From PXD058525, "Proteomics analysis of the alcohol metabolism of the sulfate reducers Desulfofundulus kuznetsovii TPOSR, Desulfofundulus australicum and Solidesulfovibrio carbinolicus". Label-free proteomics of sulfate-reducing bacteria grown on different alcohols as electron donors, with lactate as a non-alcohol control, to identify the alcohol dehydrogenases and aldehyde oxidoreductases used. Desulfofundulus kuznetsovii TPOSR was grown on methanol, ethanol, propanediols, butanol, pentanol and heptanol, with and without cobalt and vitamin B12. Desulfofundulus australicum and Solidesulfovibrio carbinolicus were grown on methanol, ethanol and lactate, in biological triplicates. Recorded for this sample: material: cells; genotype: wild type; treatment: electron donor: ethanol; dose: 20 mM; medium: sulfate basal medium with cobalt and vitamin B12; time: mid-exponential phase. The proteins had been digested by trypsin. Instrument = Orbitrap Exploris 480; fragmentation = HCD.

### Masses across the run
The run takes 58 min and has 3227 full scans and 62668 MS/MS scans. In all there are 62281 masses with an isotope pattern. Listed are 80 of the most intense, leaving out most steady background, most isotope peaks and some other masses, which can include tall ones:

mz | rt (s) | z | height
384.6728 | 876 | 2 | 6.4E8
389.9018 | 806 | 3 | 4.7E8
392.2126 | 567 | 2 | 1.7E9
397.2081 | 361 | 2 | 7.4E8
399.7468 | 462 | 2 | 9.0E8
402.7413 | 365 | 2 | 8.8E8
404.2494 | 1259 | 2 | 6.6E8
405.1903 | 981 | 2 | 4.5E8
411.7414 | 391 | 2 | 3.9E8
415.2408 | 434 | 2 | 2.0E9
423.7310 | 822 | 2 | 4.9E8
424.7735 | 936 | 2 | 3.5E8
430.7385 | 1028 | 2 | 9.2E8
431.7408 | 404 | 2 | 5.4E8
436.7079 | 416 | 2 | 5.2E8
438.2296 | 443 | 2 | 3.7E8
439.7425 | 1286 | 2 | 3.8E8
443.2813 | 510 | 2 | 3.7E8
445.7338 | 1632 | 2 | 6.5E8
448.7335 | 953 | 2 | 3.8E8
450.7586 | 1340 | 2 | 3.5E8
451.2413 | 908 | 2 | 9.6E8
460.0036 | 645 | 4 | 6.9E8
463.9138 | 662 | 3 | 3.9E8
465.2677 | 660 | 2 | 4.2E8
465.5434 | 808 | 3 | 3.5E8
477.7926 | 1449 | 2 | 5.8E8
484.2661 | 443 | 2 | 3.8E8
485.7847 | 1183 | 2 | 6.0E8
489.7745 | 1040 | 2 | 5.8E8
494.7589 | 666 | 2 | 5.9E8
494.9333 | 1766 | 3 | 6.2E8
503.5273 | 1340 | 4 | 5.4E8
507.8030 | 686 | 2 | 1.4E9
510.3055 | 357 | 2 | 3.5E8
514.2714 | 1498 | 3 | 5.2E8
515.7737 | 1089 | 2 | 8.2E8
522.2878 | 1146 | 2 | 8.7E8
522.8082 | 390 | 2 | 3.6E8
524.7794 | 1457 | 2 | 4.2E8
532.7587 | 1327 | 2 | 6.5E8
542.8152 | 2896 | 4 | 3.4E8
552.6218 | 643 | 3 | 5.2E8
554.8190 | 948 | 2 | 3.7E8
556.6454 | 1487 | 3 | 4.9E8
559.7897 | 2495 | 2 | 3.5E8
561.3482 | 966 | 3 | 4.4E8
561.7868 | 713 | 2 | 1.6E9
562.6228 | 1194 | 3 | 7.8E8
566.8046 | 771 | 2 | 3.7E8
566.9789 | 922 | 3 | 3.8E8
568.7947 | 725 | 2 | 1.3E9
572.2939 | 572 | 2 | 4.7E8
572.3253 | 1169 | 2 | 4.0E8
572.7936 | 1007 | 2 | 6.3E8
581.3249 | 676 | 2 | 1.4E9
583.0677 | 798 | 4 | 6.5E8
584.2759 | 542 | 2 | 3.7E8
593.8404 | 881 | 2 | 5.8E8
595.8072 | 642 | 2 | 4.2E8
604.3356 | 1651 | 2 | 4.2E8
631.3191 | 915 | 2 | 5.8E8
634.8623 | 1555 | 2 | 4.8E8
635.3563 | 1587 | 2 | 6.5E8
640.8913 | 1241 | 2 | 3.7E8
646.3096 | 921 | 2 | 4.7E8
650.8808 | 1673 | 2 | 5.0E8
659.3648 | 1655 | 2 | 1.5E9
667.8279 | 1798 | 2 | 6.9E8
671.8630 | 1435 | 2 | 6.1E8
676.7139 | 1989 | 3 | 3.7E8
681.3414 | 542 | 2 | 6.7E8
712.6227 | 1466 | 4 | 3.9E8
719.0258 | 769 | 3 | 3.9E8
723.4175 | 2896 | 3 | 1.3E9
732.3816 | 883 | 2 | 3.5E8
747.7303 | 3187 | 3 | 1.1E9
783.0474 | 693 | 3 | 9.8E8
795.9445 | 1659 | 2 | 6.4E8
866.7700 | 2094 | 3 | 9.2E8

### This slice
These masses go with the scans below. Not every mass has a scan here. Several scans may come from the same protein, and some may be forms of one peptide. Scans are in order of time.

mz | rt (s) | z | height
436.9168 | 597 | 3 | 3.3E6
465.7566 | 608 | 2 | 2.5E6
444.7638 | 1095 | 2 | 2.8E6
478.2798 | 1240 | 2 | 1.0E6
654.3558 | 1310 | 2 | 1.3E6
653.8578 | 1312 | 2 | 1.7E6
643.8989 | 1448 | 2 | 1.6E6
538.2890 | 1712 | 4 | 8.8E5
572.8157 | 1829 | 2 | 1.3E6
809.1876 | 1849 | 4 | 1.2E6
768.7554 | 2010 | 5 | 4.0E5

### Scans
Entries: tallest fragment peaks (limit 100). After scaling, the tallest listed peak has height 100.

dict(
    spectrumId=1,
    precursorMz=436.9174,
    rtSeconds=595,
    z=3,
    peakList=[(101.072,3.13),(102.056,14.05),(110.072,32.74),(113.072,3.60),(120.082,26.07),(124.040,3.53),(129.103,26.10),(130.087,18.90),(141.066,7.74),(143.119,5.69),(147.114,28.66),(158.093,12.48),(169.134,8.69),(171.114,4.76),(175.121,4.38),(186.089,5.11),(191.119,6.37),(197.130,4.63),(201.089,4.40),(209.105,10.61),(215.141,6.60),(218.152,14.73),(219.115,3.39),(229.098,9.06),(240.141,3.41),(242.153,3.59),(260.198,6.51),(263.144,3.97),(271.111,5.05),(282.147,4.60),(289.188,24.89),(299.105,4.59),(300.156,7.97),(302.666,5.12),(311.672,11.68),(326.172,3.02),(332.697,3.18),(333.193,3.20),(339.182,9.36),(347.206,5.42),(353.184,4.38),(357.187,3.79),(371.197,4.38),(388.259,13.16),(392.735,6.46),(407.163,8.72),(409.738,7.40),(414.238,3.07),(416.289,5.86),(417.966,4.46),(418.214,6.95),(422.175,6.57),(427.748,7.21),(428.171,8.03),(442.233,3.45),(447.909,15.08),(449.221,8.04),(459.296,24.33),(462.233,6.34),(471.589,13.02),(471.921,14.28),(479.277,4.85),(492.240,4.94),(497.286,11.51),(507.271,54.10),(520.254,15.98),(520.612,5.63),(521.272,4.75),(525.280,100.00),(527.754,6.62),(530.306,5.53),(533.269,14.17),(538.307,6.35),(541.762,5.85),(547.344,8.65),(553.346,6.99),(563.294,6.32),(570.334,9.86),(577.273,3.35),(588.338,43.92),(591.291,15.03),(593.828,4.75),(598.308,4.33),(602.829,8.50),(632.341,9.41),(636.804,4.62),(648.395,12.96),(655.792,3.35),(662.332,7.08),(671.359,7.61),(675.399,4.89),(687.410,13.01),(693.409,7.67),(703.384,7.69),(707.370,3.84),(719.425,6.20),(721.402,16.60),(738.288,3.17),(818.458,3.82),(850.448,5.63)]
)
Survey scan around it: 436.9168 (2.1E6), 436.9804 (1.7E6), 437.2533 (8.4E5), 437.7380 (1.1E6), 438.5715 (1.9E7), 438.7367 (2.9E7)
Candidate sequences: {"EARPAPVEAVAAK": "99%"}
Peak labels: y1 at 147.114, y2 at 218.152, y3 at 289.188, y4 at 388.259, y5 at 459.296, y6 at 588.338, y7 at 687.410, y8^2+ at 392.735, b2 at 201.089, b3 at 357.187, b5 at 525.280, b5^2+ at 263.144, b6^2+ at 311.672, b7 at 721.402, b8 at 850.448, y1-18 at 129.103, y1-17 at 130.087, y6-18 at 570.334, b3-18 at 339.182, b4-17^2+ at 219.115, b5-18 at 507.271, b6-18^2+ at 302.666, b7-18 at 703.384, a1 at 102.056, a5 at 497.286, a7 at 693.409, internal AV-28 at 143.119, internal PV-28 at 169.134, internal AV at 171.114, internal PV at 197.130, internal AVA at 242.153, internal VEA-18 at 282.147, internal VEA at 300.156, internal PVE at 326.172, internal EAVA at 371.197

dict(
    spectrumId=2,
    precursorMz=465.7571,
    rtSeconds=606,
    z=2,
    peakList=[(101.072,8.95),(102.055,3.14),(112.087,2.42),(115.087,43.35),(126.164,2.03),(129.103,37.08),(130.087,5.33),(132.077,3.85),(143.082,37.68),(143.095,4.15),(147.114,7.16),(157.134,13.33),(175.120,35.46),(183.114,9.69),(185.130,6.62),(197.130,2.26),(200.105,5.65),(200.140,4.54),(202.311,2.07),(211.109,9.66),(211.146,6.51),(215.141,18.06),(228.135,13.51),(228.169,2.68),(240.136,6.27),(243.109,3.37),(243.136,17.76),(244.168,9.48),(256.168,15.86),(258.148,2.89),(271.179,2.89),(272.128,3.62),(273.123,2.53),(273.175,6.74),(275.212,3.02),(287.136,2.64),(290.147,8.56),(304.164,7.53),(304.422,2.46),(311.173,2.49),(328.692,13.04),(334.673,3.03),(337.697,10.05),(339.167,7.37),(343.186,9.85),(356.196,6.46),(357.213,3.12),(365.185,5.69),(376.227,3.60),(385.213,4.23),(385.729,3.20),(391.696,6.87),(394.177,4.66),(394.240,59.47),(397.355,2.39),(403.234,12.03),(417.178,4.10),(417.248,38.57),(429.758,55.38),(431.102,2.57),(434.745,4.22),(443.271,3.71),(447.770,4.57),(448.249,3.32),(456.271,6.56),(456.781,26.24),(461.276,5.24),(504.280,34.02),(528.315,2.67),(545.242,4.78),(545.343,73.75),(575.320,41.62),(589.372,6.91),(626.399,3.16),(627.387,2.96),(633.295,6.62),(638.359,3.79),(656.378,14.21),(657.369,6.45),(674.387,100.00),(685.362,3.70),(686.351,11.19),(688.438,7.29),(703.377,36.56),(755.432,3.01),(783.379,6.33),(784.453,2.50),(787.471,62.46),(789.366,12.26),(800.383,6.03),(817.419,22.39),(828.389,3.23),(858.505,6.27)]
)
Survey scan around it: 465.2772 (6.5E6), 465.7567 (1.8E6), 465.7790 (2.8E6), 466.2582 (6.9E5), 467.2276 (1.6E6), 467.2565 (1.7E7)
Candidate sequences: {"LNQATLDR": "99%"}
Peak labels: y1 at 175.120, y2 at 290.147, y3 at 403.234, y4 at 504.280, y5 at 575.320, y6 at 703.377, y7 at 817.419, b2 at 228.135, b3 at 356.196, y2-17 at 273.123, y6-18 at 685.362, y6-17 at 686.351, y6-18^2+ at 343.186, b2-17 at 211.109, b3-17 at 339.167, a2 at 200.140, imm. Q at 101.072, imm. R-17 at 112.087
Probably mixed in: AALEKLER (2+), giving b2 at 143.082, b3 at 256.168, y2 at 304.164, b4 at 385.213, y3 at 417.248, y4 at 545.343, y5 at 674.387, b7 at 755.432, y6 at 787.471, y7 at 858.505

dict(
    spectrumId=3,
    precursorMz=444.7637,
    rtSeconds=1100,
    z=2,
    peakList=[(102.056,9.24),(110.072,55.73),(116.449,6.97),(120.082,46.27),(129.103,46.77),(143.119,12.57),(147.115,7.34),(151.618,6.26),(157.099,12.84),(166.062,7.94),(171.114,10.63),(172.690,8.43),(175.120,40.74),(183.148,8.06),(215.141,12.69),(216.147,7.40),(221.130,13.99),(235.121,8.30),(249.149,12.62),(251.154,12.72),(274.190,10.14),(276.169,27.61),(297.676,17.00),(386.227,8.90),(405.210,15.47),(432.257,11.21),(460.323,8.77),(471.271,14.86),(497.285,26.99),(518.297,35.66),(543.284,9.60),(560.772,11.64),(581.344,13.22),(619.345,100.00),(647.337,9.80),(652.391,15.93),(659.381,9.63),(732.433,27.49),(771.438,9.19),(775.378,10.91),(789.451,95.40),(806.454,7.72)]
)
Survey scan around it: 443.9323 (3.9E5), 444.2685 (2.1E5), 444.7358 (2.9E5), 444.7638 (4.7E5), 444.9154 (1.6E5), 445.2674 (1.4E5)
Candidate sequences: {"VGLTIETR": "99%"}
Peak labels: y1 at 175.120, y2 at 276.169, y3 at 405.210, y4 at 518.297, y5 at 619.345, y6 at 732.433, y7 at 789.451, b2 at 157.099, y7-18 at 771.438, y7-18^2+ at 386.227, a2 at 129.103, internal GL-28 at 143.119, internal GL at 171.114, internal LT at 215.141, imm. E at 102.056

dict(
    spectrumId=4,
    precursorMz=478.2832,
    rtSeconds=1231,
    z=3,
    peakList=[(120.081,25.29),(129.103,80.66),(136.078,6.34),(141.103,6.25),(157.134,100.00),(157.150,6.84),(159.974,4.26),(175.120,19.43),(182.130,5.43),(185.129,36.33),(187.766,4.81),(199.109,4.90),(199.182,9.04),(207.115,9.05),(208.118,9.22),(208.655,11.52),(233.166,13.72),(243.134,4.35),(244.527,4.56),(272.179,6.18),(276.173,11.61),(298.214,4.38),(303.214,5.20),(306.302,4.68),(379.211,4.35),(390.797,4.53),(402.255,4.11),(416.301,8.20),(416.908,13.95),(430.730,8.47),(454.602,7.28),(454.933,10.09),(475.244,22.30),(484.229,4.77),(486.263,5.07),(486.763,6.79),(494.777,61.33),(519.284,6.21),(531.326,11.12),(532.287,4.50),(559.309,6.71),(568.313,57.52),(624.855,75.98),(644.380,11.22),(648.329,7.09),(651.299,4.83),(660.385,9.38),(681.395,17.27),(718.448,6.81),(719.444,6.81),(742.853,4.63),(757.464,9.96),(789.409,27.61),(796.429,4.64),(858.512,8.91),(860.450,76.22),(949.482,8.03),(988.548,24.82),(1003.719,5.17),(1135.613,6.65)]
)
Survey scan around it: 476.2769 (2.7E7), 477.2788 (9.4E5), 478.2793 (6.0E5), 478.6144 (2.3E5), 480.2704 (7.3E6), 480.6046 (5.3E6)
Candidate sequences: {"ALLFKAEEDLKR": "90%"}
Peak labels: y1 at 175.120, y2 at 303.214, y3 at 416.301, y3^2+ at 208.655, y4 at 531.326, y6 at 789.409, y7 at 860.450, y7^2+ at 430.730, y8 at 988.548, y8^2+ at 494.777, y9 at 1135.613, y9^2+ at 568.313, y9^3+ at 379.211, y10^2+ at 624.855, y10^3+ at 416.908, y11^2+ at 681.395, y11^3+ at 454.602, b2 at 185.129, b3 at 298.214, y8-17^2+ at 486.263, y9-18^2+ at 559.309, a2 at 157.134, internal FK at 276.173, imm. F at 120.081, y11^3+ 13C at 454.933

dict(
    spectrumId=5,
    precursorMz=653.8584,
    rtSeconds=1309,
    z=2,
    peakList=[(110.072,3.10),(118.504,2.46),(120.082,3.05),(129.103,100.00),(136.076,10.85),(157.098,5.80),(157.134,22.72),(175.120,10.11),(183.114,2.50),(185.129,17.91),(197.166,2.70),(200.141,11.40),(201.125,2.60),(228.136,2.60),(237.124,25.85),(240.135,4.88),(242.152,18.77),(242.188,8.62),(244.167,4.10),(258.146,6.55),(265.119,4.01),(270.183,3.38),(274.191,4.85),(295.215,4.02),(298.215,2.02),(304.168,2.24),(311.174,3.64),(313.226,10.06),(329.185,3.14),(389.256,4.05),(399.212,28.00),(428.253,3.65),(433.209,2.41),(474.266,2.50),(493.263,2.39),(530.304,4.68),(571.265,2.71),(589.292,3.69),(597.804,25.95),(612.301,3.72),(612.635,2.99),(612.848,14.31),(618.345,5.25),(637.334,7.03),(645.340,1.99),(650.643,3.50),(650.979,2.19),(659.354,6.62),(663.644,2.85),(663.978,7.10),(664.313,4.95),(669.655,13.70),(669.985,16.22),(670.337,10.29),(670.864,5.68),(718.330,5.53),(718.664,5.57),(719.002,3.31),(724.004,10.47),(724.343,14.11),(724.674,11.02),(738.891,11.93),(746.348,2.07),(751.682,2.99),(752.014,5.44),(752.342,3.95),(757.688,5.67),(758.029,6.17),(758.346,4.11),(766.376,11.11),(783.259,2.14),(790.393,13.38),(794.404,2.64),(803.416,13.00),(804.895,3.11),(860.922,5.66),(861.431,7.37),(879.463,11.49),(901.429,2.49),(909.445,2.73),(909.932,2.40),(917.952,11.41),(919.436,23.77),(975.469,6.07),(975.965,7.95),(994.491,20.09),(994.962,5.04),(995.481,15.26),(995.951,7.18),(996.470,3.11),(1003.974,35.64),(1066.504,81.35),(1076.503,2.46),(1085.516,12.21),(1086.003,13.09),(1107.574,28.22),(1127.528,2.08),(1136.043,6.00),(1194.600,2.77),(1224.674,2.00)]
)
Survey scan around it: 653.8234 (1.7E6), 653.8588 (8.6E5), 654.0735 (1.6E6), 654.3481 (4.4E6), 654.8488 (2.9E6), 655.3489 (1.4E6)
Candidate sequences: {"AKLDLEYAEVR": "99%"}
Peak labels: y1 at 175.120, y2 at 274.191, y4 at 474.266, y5 at 637.334, y6 at 766.376, y7 at 879.463, y8 at 994.491, y9 at 1107.574, y10^2+ at 618.345, b2 at 200.141, b3 at 313.226, b4 at 428.253, b2-17 at 183.114, b3-18 at 295.215, p-17^2+ at 645.340, imm. Y at 136.076
Probably mixed in: IKFEMEQNLR (2+), giving b2 at 242.188, b3 at 389.256, y4 at 530.304, y5 at 659.354, y6 at 790.393, y7 at 919.436, y8 at 1066.504, y9 at 1194.600

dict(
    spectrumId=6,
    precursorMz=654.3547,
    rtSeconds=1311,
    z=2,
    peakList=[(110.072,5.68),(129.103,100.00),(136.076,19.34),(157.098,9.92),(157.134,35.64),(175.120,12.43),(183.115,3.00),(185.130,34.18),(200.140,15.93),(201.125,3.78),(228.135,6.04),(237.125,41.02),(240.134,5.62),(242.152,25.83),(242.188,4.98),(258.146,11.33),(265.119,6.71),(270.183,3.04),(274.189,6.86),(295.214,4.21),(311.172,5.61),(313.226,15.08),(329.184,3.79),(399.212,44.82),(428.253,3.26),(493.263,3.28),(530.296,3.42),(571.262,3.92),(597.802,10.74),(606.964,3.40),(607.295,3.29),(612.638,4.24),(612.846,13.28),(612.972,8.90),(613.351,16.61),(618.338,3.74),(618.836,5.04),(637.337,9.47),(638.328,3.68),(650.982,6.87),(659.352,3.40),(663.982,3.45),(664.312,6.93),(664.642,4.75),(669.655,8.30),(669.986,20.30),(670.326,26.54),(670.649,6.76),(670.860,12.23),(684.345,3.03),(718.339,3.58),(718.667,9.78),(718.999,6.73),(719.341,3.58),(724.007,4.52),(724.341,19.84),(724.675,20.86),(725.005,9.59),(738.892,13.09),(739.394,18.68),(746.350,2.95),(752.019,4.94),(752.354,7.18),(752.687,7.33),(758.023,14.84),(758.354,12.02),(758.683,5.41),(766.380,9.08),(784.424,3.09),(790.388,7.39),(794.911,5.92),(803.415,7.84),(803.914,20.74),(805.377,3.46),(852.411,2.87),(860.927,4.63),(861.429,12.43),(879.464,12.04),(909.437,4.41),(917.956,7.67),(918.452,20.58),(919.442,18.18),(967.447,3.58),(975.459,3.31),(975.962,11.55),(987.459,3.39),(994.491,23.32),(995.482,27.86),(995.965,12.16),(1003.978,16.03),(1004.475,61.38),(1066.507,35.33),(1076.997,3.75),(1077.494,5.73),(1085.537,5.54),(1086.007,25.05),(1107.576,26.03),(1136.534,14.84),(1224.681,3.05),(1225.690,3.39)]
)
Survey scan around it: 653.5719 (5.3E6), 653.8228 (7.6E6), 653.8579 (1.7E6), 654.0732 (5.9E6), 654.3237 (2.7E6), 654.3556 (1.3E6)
Candidate sequences: {"AKLDLEYAEVR isolated at M+1": "90%"}
Peak labels: y1 at 175.120, y2 at 274.189, y5 at 637.337, y6 at 766.380, y7 at 879.464, y8 at 994.491, y9 at 1107.576, y10^2+ at 618.338, b2 at 200.140, b3 at 313.226, b4 at 428.253, b2-17 at 183.115, b3-18 at 295.214, imm. Y at 136.076, y10^2+ 13C at 618.836

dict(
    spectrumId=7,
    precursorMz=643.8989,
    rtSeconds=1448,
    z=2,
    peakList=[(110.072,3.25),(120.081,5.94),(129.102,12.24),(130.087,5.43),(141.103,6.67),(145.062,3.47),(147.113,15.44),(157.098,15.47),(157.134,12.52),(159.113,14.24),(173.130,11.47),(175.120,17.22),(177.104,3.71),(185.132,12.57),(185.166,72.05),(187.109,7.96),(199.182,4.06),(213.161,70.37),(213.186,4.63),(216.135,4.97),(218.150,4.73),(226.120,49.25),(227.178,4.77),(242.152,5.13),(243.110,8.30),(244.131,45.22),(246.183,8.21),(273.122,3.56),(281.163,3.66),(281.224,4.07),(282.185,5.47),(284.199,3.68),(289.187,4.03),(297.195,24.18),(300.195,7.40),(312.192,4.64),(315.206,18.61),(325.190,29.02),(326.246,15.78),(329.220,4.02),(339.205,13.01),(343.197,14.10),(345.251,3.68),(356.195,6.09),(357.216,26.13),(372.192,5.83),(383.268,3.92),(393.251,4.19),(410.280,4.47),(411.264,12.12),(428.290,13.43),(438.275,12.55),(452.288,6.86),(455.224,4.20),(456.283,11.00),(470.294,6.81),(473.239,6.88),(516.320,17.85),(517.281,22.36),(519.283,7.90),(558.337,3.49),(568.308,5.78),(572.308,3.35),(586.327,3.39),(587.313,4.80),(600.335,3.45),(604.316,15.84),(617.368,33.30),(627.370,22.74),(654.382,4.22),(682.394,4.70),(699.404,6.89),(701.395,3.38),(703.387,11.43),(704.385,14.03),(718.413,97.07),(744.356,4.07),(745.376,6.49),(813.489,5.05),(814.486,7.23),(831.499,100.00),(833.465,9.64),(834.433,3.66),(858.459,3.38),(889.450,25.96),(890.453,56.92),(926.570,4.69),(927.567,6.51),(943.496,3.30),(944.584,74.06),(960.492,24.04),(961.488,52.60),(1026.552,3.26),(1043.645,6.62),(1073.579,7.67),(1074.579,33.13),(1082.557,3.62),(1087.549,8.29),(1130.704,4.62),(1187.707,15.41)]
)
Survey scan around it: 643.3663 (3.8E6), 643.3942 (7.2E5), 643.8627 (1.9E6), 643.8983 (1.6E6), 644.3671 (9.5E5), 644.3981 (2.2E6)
Candidate sequences: {"VGSVLLTTGNVVK": "90%"}
Peak labels: y1 at 147.113, y2 at 246.183, y3 at 345.251, y5 at 516.320, y6 at 617.368, y7 at 718.413, y8 at 831.499, y9 at 944.584, y10 at 1043.645, y12 at 1187.707, b2 at 157.098, b3 at 244.131, b4 at 343.197, b5 at 456.283, y1-17 at 130.087, y6-17 at 600.335, y7-17 at 701.395, y8-18 at 813.489, y9-18 at 926.570, y9-17 at 927.567, b3-18 at 226.120, b4-18 at 325.190, b5-18 at 438.275, a2 at 129.102, a3 at 216.135, a4 at 315.206, a5 at 428.290, internal GS at 145.062, internal SV-28 at 159.113, internal SV at 187.109, internal LL-28 at 199.182, internal LL at 227.178, internal TGN at 273.122, internal SVL-18 at 282.185, internal SVL at 300.195, internal GSVL at 357.216, internal TGNV at 372.192
Probably mixed in: LVIAGEVSPMAAK (2+), giving b2 at 213.161, y2 at 218.150, y3 at 289.187, b3 at 326.246, y5 at 517.281, y6 at 604.316, y7 at 703.387, y9 at 889.450, y10 at 960.492, y11 at 1073.579

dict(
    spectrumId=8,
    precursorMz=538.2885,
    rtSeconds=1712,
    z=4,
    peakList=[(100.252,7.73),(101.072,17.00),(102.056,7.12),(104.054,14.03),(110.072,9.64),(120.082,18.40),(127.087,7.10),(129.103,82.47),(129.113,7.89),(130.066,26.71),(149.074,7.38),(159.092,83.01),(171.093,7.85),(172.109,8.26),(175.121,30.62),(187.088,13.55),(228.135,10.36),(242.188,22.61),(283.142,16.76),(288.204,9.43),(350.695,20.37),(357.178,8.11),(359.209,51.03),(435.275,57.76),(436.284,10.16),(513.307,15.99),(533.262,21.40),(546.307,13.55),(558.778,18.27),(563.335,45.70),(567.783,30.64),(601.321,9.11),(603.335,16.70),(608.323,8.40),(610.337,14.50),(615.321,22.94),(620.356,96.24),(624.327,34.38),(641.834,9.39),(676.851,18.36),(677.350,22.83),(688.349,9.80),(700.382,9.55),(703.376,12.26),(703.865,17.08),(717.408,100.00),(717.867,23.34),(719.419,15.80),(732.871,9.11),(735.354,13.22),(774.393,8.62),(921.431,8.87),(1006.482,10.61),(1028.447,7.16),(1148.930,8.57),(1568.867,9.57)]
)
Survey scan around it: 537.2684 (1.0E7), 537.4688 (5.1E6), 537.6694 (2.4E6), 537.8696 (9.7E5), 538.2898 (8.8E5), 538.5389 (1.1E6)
Candidate sequences: {"LKAEAPNADHSLWPGQFLR": "98%"}
Peak labels: y1 at 175.121, y2 at 288.204, y3 at 435.275, y4 at 563.335, y5 at 620.356, y6 at 717.408, y6^2+ at 359.209, b2 at 242.188, b5 at 513.307, b11^2+ at 567.783, b12^2+ at 624.327, y4-17 at 546.307, y5-17 at 603.335, y6-17 at 700.382, y6-17^2+ at 350.695, b11-18^2+ at 558.778, b12-18^2+ at 615.321, internal APN at 283.142, imm. Q at 101.072, imm. E at 102.056, imm. H at 110.072, imm. F at 120.082, imm. R at 129.113, imm. W at 159.092

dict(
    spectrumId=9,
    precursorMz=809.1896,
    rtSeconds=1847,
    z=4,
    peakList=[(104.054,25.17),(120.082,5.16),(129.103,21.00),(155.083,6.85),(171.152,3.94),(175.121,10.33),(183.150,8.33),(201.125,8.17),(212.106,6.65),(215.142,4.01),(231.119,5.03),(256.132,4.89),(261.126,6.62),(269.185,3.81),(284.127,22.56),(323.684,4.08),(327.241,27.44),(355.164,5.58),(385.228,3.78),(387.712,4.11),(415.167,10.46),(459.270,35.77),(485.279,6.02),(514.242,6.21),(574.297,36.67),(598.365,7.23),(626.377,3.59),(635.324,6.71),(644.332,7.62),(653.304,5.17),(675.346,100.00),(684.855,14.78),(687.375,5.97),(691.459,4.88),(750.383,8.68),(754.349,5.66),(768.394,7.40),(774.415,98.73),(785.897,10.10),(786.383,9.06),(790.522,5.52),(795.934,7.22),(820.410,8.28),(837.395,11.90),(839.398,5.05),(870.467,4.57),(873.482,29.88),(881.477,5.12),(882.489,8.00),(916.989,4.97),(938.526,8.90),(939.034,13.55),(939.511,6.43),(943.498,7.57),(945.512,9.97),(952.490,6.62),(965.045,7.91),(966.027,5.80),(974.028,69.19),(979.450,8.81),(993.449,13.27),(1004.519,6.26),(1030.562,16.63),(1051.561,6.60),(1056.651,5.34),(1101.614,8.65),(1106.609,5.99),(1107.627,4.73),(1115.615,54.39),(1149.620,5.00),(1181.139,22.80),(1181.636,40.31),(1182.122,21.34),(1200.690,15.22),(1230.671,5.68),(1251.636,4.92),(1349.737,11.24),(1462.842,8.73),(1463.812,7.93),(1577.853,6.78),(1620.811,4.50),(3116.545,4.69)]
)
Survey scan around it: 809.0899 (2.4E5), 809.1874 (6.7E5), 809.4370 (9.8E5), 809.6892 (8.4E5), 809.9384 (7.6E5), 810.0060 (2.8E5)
Candidate sequences: {"KVVPGPIVDDETVIDKGLAPGEMVVTDGQVR": "99%"}
Peak labels: y1 at 175.121, y4 at 459.270, y5 at 574.297, y6 at 675.346, y7 at 774.415, y7^2+ at 387.712, y8 at 873.482, y9 at 1004.519, y12^2+ at 644.332, b3 at 327.241, b7 at 691.459, b8 at 790.522, b11 at 1149.620, b13 at 1349.737, b14 at 1462.842, b15 at 1577.853, b18^2+ at 938.526, b22^2+ at 1115.615, b23^2+ at 1181.139, b24^2+ at 1230.671, y3-17 at 385.228, y12-18^2+ at 635.324, b19-18^2+ at 965.045, b22-18^2+ at 1106.609, internal PG at 155.083, internal TV at 201.125, internal MV at 231.119, internal PGE at 284.127, internal APGE at 355.164, internal PGEM at 415.167, imm. M at 104.054, b18^2+ 13C at 939.034, b23^2+ 13C at 1181.636

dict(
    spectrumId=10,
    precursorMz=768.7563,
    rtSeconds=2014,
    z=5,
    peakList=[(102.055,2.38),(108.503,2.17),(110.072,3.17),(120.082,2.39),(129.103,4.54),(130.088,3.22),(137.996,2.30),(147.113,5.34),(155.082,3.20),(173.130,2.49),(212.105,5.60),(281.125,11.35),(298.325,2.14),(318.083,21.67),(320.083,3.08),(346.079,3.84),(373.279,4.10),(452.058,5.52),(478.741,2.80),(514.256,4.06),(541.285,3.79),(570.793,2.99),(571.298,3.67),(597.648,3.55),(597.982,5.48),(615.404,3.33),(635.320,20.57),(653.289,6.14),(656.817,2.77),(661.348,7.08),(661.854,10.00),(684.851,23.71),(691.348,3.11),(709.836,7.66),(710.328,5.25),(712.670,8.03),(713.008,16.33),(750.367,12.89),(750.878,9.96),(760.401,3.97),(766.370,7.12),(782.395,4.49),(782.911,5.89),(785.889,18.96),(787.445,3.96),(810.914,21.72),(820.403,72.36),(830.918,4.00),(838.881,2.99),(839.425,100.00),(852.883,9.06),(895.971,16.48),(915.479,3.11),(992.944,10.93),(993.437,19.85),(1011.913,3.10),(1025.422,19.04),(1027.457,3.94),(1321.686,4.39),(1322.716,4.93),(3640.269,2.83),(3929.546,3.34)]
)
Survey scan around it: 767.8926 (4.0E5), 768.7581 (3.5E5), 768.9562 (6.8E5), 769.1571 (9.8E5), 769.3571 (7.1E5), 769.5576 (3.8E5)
Candidate sequences: not identified

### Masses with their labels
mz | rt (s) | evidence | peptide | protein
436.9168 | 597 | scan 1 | EARPAPVEAVAAK | Efflux RND transporter periplasmic adaptor subunit (A0A4P6HIG8)
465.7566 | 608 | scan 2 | LNQATLDR | Efflux RND transporter periplasmic adaptor subunit (A0A4P6HIG8)
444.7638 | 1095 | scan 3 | VGLTIETR | Efflux RND transporter periplasmic adaptor subunit (A0A4P6HIG8)
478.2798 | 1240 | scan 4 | ALLFKAEEDLKR | Efflux RND transporter periplasmic adaptor subunit (A0A4P6HIG8)
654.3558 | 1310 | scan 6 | AKLDLEYAEVR isolated at M+1 | Efflux RND transporter periplasmic adaptor subunit (A0A4P6HIG8)
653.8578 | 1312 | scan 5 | AKLDLEYAEVR | Efflux RND transporter periplasmic adaptor subunit (A0A4P6HIG8)
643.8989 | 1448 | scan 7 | VGSVLLTTGNVVK | Efflux RND transporter periplasmic adaptor subunit (A0A4P6HIG8)
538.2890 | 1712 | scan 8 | LKAEAPNADHSLWPGQFLR | Efflux RND transporter periplasmic adaptor subunit (A0A4P6HIG8)
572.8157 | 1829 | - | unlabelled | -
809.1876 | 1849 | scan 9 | KVVPGPIVDDETVIDKGLAPGEMVVTDGQVR | Efflux RND transporter periplasmic adaptor subunit (A0A4P6HIG8)
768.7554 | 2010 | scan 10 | unlabelled | -

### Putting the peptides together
- Scans 1, 2, 3, 4, 5, 6, 7, 8 and 9: 8 peptides of Efflux RND transporter periplasmic adaptor subunit (C3Y92_04845, A0A4P6HIG8, Solidesulfovibrio carbinolicus). These scans cover residues 31-43, 114-125, 156-174, 181-193, 266-292 and 324-354 of its 399 residues.